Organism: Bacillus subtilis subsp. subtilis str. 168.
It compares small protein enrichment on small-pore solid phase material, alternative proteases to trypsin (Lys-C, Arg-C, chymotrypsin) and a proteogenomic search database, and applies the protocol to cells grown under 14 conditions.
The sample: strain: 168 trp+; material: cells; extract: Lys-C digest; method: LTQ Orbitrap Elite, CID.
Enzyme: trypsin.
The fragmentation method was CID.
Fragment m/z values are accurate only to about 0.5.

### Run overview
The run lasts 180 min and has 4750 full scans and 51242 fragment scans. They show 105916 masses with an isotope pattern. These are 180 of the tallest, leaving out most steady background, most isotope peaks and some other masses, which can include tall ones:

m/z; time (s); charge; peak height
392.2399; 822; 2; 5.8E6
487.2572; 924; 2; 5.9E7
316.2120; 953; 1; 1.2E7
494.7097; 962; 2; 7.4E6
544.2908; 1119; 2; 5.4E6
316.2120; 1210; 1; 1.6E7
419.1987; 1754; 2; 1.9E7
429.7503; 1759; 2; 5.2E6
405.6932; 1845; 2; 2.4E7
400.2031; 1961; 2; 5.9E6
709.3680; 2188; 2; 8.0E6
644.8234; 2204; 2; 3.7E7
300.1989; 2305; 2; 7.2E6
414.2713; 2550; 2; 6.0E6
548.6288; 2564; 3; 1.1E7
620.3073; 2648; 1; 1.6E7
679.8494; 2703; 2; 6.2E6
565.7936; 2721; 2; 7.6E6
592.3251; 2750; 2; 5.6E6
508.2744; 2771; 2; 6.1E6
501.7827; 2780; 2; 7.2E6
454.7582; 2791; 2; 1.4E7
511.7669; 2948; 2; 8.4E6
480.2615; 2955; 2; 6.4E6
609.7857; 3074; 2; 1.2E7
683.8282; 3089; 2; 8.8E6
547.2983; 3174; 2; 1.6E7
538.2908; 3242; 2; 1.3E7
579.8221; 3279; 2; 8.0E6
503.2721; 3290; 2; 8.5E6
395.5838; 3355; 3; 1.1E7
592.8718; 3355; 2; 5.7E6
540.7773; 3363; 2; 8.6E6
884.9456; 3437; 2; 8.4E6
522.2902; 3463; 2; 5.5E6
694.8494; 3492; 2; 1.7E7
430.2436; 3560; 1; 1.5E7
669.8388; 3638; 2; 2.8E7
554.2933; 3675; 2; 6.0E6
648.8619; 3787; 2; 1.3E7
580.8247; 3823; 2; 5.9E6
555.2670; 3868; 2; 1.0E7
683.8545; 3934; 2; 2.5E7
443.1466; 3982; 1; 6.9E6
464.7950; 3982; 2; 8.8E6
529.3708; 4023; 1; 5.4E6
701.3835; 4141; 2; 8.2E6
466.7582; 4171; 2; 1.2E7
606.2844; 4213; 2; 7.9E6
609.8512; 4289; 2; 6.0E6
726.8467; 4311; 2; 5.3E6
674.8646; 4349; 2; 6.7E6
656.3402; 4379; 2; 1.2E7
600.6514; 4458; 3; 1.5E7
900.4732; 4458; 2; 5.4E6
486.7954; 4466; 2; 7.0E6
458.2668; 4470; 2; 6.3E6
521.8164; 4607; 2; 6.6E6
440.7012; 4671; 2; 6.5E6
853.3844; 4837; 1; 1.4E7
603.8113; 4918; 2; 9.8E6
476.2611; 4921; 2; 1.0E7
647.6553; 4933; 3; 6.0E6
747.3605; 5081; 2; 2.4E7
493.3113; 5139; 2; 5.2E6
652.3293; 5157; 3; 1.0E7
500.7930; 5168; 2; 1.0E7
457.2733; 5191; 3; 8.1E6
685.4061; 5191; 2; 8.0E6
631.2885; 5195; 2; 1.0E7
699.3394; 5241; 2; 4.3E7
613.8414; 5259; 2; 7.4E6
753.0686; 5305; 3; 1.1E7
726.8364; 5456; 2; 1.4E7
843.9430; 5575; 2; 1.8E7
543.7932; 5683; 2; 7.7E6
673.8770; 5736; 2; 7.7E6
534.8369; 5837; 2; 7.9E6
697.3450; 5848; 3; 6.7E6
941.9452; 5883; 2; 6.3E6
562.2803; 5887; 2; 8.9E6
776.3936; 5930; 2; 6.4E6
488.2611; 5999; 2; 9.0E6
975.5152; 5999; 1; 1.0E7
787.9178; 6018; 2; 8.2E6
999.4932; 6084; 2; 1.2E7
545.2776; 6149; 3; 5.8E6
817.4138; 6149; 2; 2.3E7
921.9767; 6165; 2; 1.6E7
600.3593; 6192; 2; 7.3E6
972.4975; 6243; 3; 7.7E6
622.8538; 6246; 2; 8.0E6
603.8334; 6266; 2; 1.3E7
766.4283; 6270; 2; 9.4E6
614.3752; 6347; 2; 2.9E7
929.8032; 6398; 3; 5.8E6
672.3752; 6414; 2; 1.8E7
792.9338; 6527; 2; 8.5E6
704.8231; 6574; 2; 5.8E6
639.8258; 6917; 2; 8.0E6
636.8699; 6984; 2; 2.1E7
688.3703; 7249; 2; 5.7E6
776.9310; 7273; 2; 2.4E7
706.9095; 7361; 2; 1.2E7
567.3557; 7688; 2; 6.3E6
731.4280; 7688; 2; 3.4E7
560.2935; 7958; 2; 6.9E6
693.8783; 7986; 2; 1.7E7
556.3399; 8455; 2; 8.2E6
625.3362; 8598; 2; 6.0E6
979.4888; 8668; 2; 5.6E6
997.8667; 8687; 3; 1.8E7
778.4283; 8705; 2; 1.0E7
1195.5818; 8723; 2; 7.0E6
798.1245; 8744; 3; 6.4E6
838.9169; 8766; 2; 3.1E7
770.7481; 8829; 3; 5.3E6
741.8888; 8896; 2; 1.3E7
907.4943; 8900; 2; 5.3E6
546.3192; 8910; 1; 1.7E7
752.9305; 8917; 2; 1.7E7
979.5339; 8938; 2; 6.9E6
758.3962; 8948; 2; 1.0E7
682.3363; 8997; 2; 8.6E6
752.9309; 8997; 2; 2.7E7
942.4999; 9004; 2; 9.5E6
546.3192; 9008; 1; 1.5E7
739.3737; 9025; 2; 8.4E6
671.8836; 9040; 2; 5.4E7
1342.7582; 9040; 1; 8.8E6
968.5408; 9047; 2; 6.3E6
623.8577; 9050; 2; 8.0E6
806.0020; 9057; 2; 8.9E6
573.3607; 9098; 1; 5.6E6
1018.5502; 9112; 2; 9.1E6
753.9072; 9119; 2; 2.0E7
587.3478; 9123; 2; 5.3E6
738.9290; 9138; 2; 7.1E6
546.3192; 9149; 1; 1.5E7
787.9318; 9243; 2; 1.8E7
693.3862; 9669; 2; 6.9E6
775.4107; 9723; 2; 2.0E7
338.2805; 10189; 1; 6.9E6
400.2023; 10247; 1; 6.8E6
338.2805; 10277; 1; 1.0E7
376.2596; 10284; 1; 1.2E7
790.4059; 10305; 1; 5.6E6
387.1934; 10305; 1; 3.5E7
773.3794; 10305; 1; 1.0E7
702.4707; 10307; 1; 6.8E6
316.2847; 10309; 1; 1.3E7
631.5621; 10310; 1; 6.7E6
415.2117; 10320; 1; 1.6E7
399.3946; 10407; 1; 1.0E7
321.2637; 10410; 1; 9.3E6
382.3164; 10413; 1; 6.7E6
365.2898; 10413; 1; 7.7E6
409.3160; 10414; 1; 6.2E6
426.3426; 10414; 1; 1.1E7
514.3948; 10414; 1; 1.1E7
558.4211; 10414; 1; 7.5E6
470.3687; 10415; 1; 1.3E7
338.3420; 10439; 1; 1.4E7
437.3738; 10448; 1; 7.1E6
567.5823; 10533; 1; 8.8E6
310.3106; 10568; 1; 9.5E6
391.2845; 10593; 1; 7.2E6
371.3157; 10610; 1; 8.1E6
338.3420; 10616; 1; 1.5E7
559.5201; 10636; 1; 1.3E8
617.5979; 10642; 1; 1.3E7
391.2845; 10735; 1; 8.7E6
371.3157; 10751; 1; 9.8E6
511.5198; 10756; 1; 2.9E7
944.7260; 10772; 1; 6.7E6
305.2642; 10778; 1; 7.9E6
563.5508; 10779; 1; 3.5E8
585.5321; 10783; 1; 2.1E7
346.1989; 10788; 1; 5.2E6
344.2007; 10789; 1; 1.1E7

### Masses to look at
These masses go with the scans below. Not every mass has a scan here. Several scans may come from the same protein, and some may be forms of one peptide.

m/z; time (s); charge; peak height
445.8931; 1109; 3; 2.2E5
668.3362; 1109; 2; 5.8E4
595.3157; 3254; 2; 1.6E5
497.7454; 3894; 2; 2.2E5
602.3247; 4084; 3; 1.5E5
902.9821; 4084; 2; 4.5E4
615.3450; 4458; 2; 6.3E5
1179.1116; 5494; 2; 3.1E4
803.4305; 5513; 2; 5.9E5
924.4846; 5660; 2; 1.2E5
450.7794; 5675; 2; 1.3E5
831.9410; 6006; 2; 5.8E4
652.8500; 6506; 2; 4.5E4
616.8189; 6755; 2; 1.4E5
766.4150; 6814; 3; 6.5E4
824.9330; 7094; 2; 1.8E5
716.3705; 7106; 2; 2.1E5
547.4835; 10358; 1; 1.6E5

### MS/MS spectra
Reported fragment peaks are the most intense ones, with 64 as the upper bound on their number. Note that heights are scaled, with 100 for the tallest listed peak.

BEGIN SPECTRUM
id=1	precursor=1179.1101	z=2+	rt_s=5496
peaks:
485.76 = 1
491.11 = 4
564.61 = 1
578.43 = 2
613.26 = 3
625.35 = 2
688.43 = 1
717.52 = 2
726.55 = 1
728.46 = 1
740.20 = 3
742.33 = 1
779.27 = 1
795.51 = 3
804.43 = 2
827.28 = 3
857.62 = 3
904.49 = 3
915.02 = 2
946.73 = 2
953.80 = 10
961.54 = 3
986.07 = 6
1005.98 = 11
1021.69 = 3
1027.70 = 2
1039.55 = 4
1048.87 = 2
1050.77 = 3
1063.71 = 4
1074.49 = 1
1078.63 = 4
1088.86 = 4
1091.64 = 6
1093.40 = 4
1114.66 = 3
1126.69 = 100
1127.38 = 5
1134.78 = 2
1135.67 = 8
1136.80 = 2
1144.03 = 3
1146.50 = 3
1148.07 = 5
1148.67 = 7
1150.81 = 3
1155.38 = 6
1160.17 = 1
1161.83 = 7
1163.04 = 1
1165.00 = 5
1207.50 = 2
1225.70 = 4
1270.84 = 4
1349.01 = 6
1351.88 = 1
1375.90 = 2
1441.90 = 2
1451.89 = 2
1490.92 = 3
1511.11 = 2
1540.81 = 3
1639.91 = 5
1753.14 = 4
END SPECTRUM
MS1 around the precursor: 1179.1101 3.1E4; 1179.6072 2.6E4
First choice: no confident match

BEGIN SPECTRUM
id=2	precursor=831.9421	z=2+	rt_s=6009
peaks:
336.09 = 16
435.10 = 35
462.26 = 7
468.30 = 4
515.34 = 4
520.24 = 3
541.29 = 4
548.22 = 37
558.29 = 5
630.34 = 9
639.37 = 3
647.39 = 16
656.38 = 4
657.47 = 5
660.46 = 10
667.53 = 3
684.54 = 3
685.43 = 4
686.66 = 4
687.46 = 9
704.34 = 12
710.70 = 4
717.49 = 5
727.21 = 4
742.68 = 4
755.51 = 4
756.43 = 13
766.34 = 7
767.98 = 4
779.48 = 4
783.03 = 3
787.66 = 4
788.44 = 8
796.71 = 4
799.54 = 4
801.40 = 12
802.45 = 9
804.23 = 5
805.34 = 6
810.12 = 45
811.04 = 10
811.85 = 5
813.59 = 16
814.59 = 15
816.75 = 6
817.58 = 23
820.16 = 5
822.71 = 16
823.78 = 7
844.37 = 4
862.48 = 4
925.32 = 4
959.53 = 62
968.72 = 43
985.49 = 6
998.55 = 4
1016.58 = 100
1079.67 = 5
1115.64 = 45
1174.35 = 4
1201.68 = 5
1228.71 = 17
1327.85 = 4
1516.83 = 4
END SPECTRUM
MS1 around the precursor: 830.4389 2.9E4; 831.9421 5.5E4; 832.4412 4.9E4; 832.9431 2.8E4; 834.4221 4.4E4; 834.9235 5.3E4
First choice: [+57.0215]-YDVIVGPTTPTPAFK - likely, 70%
From: Glutamyl-tRNA(Gln) amidotransferase subunit A (gatA, O06491), if the peptide is right
Fragment assignments:
- b2, 336.09
- b3, 435.10
- y4, 462.26
- a4, 520.24
- b4, 548.22
- y11^2, 558.29
- b5-NH3, 630.34
- b5, 647.39
- y6, 660.46
- b6, 704.34
- b7, 801.40
- parent-H2O^2, 822.71
- y8-H2O, 844.37
- y8, 862.48
- y9, 959.53
- b9-H2O, 985.49
- y10-H2O, 998.55
- y10, 1016.58
- y11, 1115.64
- b11, 1201.68
- y12, 1228.71
- y13, 1327.85
- b14, 1516.83

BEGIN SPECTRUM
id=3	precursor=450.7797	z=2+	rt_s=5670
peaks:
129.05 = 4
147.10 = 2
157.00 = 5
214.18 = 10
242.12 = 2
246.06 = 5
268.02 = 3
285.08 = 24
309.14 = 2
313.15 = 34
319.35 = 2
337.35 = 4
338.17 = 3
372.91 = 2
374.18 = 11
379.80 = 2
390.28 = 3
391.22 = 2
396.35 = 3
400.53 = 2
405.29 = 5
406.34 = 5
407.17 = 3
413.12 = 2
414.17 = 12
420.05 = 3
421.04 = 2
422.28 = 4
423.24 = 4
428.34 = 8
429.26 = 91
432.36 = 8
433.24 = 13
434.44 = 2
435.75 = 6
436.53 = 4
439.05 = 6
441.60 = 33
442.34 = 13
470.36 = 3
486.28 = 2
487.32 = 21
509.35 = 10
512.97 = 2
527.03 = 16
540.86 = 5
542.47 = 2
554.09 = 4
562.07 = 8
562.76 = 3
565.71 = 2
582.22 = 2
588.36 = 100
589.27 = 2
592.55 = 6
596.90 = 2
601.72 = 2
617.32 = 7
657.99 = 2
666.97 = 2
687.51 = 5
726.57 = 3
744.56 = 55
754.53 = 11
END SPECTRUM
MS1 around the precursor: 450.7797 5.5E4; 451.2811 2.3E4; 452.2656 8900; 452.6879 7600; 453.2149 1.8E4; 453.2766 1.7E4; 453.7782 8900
First choice: [+43.0058]-LGVTLQVK - probable, 90%
From: Organic hydroperoxide resistance protein OhrA (ohrA, O34762)
Fragment assignments:
- y1, 147.10
- b1, 157.00
- b2, 214.18
- y2, 246.06
- a3, 285.08
- b3, 313.15
- y3, 374.18
- b4-H2O, 396.35
- b4, 414.17
- parent-H2O^2, 441.60
- y4-NH3, 470.36
- y4, 487.32
- b5-H2O, 509.35
- y5, 588.36
- y5+i, 589.27
- y6, 687.51
- y7, 744.56
- b7, 754.53

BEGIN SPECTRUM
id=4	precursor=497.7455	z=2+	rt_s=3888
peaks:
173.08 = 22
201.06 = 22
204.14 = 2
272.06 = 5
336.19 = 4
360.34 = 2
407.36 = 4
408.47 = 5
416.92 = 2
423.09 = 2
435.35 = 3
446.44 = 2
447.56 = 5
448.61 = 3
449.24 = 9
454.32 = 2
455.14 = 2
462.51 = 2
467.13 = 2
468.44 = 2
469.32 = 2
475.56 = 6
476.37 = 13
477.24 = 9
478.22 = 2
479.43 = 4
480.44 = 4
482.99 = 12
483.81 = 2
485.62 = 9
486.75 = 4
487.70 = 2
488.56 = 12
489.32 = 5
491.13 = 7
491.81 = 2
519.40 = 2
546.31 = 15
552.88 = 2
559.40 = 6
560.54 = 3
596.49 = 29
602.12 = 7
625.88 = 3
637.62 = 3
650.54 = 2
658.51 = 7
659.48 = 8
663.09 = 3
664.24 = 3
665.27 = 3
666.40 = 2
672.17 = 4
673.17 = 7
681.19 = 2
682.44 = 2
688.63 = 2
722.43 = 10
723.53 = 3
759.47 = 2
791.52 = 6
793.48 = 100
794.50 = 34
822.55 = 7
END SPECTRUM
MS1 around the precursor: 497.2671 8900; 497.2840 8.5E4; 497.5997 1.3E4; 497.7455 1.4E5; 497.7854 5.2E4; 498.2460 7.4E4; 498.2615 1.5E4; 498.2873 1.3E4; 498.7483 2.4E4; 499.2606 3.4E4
First choice: [+43.0058]-EYLGEGVGK - possible, 40%
From: Glutamyl-tRNA(Gln) amidotransferase subunit A (gatA, O06491), if the peptide is right
Fragment assignments:
- b1, 173.08
- y2, 204.14
- b2, 336.19
- y4, 360.34
- b3, 449.24
- parent-H2O^2, 488.56
- y6, 546.31
- y7, 659.48
- b7, 791.52
- y8, 822.55

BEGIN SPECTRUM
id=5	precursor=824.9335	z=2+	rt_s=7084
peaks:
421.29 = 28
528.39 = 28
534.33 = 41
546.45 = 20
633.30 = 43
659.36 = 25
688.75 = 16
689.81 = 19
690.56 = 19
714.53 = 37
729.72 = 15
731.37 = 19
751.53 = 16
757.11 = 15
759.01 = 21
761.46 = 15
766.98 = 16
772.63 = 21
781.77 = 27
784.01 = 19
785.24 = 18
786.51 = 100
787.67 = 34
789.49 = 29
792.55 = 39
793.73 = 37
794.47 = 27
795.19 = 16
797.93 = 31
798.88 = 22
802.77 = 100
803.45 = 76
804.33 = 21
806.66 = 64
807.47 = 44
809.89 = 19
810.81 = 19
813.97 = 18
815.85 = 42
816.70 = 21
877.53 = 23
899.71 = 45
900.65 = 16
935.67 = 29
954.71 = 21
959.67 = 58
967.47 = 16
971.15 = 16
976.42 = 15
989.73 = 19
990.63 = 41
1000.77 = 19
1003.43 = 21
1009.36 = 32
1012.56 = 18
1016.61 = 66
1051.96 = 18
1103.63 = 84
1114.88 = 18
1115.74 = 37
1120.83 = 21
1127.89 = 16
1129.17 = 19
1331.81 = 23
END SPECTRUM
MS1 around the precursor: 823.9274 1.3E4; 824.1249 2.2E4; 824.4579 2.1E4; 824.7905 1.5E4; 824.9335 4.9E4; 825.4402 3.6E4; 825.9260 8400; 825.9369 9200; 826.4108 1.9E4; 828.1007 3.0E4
First choice: [+43.0058]-YDVIVGPTTPTPAFK - likely, 80%
From: Glutamyl-tRNA(Gln) amidotransferase subunit A (gatA, O06491), if the peptide is right
Fragment assignments:
- b3, 421.29
- b4, 534.33
- b5, 633.30
- b6, 690.56
- y7, 761.46
- parent-H2O^2, 815.85
- y9, 959.67
- b9, 989.73
- y10, 1016.61
- y11, 1115.74

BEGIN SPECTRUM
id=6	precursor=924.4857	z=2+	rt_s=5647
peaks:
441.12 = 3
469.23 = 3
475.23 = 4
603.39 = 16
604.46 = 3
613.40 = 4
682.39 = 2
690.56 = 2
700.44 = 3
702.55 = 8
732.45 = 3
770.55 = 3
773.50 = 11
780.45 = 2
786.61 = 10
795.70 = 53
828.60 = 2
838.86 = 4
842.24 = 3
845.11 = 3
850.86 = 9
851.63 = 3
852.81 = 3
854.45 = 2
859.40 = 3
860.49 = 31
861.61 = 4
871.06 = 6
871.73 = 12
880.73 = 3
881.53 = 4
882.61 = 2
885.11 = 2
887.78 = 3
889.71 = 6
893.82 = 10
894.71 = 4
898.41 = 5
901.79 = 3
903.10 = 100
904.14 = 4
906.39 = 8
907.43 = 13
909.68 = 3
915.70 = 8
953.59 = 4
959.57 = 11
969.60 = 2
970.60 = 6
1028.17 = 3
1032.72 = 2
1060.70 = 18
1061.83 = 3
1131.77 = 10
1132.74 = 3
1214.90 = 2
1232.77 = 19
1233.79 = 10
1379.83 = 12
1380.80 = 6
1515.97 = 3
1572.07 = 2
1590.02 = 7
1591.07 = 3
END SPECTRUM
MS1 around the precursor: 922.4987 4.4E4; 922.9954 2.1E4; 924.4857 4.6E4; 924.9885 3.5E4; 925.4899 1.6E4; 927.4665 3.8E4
First choice: [+43.0058]-SQPLFTATVSAVGGREGK - likely, 80%
From: Organic hydroperoxide resistance protein OhrA (ohrA, O34762), if the peptide is right
Fragment assignments:
- b4, 469.23
- y6, 603.39
- y6+i, 604.46
- y14^2, 690.56
- b6-NH3, 700.44
- y7, 702.55
- b7-H2O, 770.55
- y8, 773.50
- y16-H2O^2, 786.61
- y16^2, 795.70
- y9, 860.49
- b8-H2O, 871.73
- b8, 889.71
- parent-H2O^2, 915.70
- y10, 959.57
- b9-H2O, 970.60
- y11, 1060.70
- y11+i, 1061.83
- y12, 1131.77
- y12+i, 1132.74
- y13, 1232.77
- y13+i, 1233.79
- y14, 1379.83
- y14+i, 1380.80
- b15, 1515.97
- y16-H2O, 1572.07
- y16, 1590.02
- y16+i, 1591.07

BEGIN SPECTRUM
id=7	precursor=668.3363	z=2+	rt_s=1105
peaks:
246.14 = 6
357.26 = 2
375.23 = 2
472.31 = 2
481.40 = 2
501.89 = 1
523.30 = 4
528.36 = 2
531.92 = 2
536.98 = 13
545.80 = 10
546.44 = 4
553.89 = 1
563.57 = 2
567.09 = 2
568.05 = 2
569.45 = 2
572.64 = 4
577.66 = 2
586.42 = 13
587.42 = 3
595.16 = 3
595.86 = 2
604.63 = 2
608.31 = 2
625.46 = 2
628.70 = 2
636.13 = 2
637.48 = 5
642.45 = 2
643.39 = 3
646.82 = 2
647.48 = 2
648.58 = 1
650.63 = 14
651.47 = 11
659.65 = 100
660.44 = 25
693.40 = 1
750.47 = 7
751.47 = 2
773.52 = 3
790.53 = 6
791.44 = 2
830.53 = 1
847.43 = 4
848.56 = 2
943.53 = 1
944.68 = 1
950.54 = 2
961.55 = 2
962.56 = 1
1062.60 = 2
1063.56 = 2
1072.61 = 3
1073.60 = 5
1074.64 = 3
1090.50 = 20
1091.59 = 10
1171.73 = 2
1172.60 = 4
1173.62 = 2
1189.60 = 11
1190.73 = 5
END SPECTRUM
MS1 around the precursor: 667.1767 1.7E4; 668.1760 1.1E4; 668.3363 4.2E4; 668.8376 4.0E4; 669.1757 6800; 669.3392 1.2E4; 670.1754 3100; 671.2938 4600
First choice: QTRAEGFGNEVK - confident, 99%
From: Glutamyl-tRNA(Gln) amidotransferase subunit A (gatA, O06491)
Fragment assignments:
- y2, 246.14
- y4-NH3, 472.31
- b10-H2O^2, 536.98
- b10^2, 545.80
- y5, 546.44
- b5, 586.42
- b5+i, 587.42
- b6-H2O, 625.46
- b6, 643.39
- parent-H2O^2, 659.65
- y7, 750.47
- y7+i, 751.47
- b7-NH3, 773.52
- b7, 790.53
- b7+i, 791.44
- b8, 847.43
- b8+i, 848.56
- b9, 961.55
- b9+i, 962.56
- a10, 1062.60
- b10-H2O, 1072.61
- b10-NH3, 1073.60
- b10-NH3+i, 1074.64
- b10, 1090.50
- b10+i, 1091.59
- b11-H2O, 1171.73
- b11-NH3, 1172.60
- b11-NH3+i, 1173.62
- b11, 1189.60

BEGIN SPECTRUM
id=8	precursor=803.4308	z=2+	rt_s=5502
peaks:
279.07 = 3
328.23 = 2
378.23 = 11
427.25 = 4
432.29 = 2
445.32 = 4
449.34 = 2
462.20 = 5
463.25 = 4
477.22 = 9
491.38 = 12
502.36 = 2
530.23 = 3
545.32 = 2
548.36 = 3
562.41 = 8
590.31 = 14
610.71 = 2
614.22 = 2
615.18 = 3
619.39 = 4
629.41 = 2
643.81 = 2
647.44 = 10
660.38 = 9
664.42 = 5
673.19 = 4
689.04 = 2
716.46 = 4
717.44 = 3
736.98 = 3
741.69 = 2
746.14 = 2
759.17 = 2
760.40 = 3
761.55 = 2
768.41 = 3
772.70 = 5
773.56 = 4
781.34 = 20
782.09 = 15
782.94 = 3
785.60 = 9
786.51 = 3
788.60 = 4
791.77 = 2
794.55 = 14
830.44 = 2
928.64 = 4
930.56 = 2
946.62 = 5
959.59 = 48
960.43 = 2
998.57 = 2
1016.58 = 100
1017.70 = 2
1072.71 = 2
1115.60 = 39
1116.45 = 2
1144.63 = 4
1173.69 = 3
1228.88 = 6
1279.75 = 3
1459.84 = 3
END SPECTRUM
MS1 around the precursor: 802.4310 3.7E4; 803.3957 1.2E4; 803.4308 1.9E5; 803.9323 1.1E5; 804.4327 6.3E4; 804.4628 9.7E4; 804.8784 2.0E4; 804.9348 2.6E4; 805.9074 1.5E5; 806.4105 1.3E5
First choice: YDVIVGPTTPTPAFK - confident, 99%
From: Glutamyl-tRNA(Gln) amidotransferase subunit A (gatA, O06491)
Fragment assignments:
- b2, 279.07
- b3, 378.23
- y4-NH3, 445.32
- y4, 462.20
- b4, 491.38
- y5-H2O, 545.32
- a5, 562.41
- b5, 590.31
- a6, 619.39
- b6-H2O, 629.41
- b6, 647.44
- y6, 660.38
- y13^2, 664.42
- a7, 716.46
- parent-H2O^2, 794.55
- b9-H2O, 928.64
- b9, 946.62
- y9, 959.59
- y9+i, 960.43
- y10-H2O, 998.57
- y10, 1016.58
- y10+i, 1017.70
- y11, 1115.60
- y11+i, 1116.45
- b11, 1144.63
- y12, 1228.88
- b14, 1459.84

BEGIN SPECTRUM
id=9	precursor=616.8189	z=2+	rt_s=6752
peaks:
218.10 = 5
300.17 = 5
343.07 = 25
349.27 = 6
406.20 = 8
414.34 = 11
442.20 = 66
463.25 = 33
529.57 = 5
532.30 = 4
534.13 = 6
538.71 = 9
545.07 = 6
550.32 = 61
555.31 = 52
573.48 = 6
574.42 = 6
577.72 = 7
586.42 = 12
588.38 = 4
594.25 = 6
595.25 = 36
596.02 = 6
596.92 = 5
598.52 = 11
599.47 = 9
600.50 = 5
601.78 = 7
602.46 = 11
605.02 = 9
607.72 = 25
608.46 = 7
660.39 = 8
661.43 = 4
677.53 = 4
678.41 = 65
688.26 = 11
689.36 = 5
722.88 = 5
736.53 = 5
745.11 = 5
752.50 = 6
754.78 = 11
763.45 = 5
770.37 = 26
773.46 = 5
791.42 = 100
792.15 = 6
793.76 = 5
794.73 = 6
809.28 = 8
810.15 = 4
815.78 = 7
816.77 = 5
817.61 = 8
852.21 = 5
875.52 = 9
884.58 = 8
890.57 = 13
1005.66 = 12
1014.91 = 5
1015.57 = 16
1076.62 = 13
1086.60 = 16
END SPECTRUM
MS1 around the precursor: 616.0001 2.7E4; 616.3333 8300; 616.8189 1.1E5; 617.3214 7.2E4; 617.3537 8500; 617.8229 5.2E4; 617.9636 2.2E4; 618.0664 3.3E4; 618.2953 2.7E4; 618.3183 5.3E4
First choice: [+43.0058]-LADVIQSGGMAK - probable, 90%
From: Probable ribosome maturation protein RlbA (rlbA, P05650)
Fragment assignments:
- y2, 218.10
- b3, 343.07
- y3, 349.27
- y4, 406.20
- a4, 414.34
- b4, 442.20
- y5, 463.25
- y6-H2O, 532.30
- y11^2, 538.71
- y6, 550.32
- b5, 555.31
- parent-H2O^2, 607.72
- y7-H2O, 660.39
- y7, 678.41
- b7-H2O, 752.50
- b7, 770.37
- y8-H2O, 773.46
- y8, 791.42
- b9, 884.58
- y9, 890.57
- y10, 1005.66
- b10, 1015.57
- y11, 1076.62
- b11, 1086.60

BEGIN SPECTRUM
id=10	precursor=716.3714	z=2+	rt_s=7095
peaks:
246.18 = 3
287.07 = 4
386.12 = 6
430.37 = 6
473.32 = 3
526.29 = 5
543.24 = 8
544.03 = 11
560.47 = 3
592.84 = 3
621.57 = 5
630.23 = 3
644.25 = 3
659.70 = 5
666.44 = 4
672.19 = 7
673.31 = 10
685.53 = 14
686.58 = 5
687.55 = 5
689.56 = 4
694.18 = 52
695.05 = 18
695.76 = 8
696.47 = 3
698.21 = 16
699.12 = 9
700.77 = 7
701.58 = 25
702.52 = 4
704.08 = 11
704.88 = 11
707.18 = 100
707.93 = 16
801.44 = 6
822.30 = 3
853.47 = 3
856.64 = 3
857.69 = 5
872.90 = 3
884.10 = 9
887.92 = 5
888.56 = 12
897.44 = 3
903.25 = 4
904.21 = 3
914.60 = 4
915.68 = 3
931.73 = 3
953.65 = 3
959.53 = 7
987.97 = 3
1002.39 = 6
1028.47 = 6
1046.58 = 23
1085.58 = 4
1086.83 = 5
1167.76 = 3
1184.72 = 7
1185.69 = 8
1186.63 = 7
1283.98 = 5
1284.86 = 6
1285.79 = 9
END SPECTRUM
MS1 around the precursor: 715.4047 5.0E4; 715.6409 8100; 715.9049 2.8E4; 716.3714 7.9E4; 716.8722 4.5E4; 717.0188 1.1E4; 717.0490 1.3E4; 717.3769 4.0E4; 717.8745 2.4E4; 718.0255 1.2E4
First choice: [+43.0058]-GEGVSASELEALVK - probable, 90%
From: Organic hydroperoxide resistance protein OhrA (ohrA, O34762)
Fragment assignments:
- y2, 246.18
- b3, 287.07
- b4, 386.12
- y4, 430.37
- b5, 473.32
- b6-H2O, 526.29
- b6, 544.03
- y13^2, 666.44
- parent-H2O^2, 707.18
- y7, 801.44
- y8, 888.56
- y9, 959.53
- b10, 1002.39
- y10-H2O, 1028.47
- y10, 1046.58
- y12-H2O, 1184.72
- y12-NH3, 1185.69
- b13, 1285.79

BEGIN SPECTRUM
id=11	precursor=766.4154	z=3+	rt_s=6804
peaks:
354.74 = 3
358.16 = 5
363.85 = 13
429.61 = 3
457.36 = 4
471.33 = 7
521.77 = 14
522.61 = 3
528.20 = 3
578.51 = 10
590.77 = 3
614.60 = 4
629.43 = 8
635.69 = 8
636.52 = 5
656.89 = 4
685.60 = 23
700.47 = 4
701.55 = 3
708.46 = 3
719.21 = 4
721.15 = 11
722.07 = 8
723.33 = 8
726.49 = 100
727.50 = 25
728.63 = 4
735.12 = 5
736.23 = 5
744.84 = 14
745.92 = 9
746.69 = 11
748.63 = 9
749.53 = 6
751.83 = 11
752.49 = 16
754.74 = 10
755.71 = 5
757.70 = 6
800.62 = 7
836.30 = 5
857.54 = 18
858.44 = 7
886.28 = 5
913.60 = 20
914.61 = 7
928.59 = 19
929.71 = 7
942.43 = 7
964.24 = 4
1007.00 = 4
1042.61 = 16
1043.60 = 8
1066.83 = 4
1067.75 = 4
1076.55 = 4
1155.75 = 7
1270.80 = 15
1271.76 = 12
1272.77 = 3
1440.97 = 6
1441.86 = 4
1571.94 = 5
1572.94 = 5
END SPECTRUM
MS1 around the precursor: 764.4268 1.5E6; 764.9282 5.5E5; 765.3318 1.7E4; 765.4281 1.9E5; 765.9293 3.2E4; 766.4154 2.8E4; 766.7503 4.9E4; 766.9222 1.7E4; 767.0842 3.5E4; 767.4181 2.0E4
First choice: [+43.0058]-VISSDRVLELDVAMPGTPRAK - likely, 80%
From: Organic hydroperoxide resistance protein OhrA (ohrA, O34762), if the peptide is right
Fragment assignments:
- y7^2, 363.85
- b8^2, 457.36
- y4, 471.33
- b9^2, 521.77
- b10^2, 578.51
- y6, 629.43
- b12^2, 685.60
- y7-H2O, 708.46
- b13^2, 721.15
- y7, 726.49
- y7+i, 727.50
- b7, 800.62
- y8, 857.54
- y8+i, 858.44
- b8, 913.60
- b8+i, 914.61
- y9, 928.59
- y9+i, 929.71
- b9, 1042.61
- b9+i, 1043.60
- b10, 1155.75
- b11, 1270.80
- b11+i, 1271.76
- b13, 1440.97
- b13+i, 1441.86
- b14, 1571.94
- b14+i, 1572.94

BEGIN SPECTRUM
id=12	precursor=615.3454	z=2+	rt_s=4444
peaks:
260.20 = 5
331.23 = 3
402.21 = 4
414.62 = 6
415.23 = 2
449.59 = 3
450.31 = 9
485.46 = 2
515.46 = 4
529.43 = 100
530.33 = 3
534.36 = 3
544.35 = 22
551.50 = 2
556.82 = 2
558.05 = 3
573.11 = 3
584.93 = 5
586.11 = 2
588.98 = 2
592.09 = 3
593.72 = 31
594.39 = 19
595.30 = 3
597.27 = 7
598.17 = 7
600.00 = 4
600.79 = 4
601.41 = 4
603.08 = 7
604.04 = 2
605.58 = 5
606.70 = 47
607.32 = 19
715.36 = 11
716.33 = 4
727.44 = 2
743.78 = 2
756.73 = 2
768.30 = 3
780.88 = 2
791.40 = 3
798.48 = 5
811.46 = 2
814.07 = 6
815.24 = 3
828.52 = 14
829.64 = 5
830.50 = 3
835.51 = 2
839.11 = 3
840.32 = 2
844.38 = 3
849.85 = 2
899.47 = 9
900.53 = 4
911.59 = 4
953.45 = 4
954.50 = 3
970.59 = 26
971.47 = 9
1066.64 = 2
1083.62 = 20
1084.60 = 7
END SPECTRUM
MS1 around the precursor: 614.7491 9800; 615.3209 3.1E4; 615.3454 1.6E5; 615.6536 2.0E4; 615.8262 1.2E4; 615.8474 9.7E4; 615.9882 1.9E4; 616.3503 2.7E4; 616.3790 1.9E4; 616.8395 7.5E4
First choice: [+43.0058]-EARESVLAALK - probable, 85%
From: Glutamyl-tRNA(Gln) amidotransferase subunit A (gatA, O06491)
Fragment assignments:
- y2, 260.20
- y3, 331.23
- y4, 402.21
- b8^2, 450.31
- y5, 515.46
- y10^2 or b4, 529.43
- parent-H2O^2, 606.70
- parent-NH3^2, 607.32
- b6, 715.36
- b6+i, 716.33
- b7-NH3, 811.46
- b7, 828.52
- b7+i, 829.64
- b8, 899.47
- b8+i, 900.53
- b9-NH3, 953.45
- b9-NH3+i, 954.50
- b9, 970.59
- b9+i, 971.47
- b10-NH3, 1066.64
- b10, 1083.62
- b10+i, 1084.60

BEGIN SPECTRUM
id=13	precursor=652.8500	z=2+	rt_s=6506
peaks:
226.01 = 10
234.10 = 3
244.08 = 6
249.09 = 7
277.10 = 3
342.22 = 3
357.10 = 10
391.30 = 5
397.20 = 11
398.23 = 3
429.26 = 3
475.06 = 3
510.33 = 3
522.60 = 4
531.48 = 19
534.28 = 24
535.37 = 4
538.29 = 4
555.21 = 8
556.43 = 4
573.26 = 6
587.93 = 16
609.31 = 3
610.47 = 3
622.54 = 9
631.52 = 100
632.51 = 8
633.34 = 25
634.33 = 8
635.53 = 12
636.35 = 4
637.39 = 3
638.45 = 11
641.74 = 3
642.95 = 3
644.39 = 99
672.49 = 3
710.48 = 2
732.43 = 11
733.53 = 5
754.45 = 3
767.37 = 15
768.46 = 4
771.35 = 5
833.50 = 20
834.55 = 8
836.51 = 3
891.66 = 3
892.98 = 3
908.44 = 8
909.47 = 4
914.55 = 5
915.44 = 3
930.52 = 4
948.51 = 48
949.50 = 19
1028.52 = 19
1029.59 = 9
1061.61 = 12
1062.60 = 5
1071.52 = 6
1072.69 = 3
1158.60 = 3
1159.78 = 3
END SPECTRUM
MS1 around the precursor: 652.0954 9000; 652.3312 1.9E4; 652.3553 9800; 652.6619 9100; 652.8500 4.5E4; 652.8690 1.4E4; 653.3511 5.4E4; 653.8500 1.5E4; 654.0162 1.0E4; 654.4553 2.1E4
First choice: unidentified

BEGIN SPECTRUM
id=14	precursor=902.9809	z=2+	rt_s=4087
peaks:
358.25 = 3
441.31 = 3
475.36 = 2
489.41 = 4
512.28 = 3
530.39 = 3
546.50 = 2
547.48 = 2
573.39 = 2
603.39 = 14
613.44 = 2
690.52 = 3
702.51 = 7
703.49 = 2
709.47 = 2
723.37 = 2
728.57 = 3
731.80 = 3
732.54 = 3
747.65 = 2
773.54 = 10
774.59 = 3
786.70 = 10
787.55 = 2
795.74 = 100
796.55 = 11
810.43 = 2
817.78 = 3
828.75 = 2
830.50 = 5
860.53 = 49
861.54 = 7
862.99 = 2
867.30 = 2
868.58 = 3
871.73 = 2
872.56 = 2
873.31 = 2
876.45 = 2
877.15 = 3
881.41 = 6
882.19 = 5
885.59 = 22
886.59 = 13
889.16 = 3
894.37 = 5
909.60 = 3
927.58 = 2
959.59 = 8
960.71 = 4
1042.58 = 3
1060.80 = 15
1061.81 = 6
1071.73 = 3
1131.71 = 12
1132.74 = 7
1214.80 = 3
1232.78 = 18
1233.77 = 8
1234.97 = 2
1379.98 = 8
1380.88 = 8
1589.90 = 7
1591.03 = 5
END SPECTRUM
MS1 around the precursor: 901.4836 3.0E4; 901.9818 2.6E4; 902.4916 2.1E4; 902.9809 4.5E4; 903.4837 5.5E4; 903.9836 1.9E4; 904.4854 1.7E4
First choice: SQPLFTATVSAVGGREGK - confident, 99%
From: Organic hydroperoxide resistance protein OhrA (ohrA, O34762)
Fragment assignments:
- y4, 489.41
- y5, 546.50
- b5, 573.39
- y6, 603.39
- y14^2, 690.52
- y7, 702.51
- y7+i, 703.49
- y8, 773.54
- y8+i, 774.59
- y16-H2O^2, 786.70
- y16^2, 795.74
- y9, 860.53
- y9+i, 861.54
- b9-H2O, 927.58
- y10, 959.59
- y10+i, 960.71
- y11-H2O, 1042.58
- y11, 1060.80
- y11+i, 1061.81
- y12, 1131.71
- y12+i, 1132.74
- y13-H2O, 1214.80
- y13, 1232.78
- y13+i, 1233.77
- y14, 1379.98
- y14+i, 1380.88
- y16, 1589.90
- y16+i, 1591.03

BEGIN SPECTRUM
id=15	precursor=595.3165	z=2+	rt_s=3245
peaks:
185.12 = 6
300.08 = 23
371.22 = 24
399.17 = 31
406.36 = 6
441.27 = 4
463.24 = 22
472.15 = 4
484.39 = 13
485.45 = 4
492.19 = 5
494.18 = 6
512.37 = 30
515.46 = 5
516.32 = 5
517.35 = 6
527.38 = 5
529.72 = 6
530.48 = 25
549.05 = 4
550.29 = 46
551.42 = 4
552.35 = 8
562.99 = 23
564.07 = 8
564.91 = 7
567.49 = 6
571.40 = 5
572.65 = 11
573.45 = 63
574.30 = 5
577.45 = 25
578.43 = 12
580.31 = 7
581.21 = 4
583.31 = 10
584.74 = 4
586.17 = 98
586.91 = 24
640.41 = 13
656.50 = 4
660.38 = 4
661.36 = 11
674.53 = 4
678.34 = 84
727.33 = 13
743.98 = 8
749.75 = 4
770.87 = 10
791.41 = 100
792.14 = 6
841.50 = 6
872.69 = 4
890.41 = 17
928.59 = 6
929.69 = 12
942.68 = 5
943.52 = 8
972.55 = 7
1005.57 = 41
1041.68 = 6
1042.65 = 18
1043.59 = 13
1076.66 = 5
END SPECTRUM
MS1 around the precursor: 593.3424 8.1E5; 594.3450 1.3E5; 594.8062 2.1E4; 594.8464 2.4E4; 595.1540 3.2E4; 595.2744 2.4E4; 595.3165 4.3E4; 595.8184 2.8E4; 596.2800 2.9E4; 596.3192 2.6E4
Compared with scan 9, this peptide measures about 43.00 Da lighter. Recurring here: scan 9's y4, y5, y6, y7, y8, y9, y10 and y11. Moved by the same mass: scan 9's b3 to 300.08, b4 to 399.17, b5 to 512.37, b7 to 727.33, b9 to 841.50.
First choice: LADVIQSGGMAK - confident, 99%
From: Probable ribosome maturation protein RlbA (rlbA, P05650)
Fragment assignments:
- b2, 185.12
- b3, 300.08
- a4, 371.22
- b4, 399.17
- y4, 406.36
- y5, 463.24
- a5, 484.39
- b5, 512.37
- y6, 550.29
- y6+i, 551.42
- parent-H2O^2, 586.17
- b6, 640.41
- y7-H2O, 660.38
- y7-NH3, 661.36
- y7, 678.34
- b7, 727.33
- y8, 791.41
- b9, 841.50
- y9, 890.41
- b10, 972.55
- y10, 1005.57
- y11, 1076.66

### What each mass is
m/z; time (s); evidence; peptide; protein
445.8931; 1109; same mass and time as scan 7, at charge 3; QTRAEGFGNEVK; gatA
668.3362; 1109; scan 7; QTRAEGFGNEVK; gatA
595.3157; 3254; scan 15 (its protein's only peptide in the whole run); LADVIQSGGMAK; rlbA (rests on one peptide)
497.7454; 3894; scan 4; [+43.0058]-EYLGEGVGK (only a guess); gatA, if the peptide is right
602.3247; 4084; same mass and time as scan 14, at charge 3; SQPLFTATVSAVGGREGK; ohrA
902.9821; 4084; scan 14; SQPLFTATVSAVGGREGK; ohrA
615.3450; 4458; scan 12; [+43.0058]-EARESVLAALK; gatA
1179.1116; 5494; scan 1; unlabelled; -
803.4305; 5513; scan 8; YDVIVGPTTPTPAFK; gatA
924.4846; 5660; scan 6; [+43.0058]-SQPLFTATVSAVGGREGK (uncertain); ohrA, if the peptide is right
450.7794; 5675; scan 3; [+43.0058]-LGVTLQVK; ohrA
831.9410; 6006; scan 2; [+57.0215]-YDVIVGPTTPTPAFK (uncertain); gatA, if the peptide is right
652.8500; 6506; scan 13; unlabelled; -
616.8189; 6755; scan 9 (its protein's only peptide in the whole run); [+43.0058]-LADVIQSGGMAK; rlbA (rests on one peptide)
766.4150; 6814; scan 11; [+43.0058]-VISSDRVLELDVAMPGTPRAK (uncertain); ohrA, if the peptide is right
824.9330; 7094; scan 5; [+43.0058]-YDVIVGPTTPTPAFK (uncertain); gatA, if the peptide is right
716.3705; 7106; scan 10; [+43.0058]-GEGVSASELEALVK; ohrA
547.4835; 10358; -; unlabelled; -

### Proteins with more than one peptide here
- Scans 3, 10 and 14: 3 peptides of Organic hydroperoxide resistance protein OhrA (ohrA, O34762). These scans cover residues 2-19 and 96-117 of its 141 residues. Scans 6 and 11 may belong here too.
- Scans 7, 8 and 12: 3 peptides of Glutamyl-tRNA(Gln) amidotransferase subunit A (gatA, O06491). These scans cover residues 275-285, 345-356 and 396-410 of its 485 residues. Scans 2, 4 and 5 may belong here too.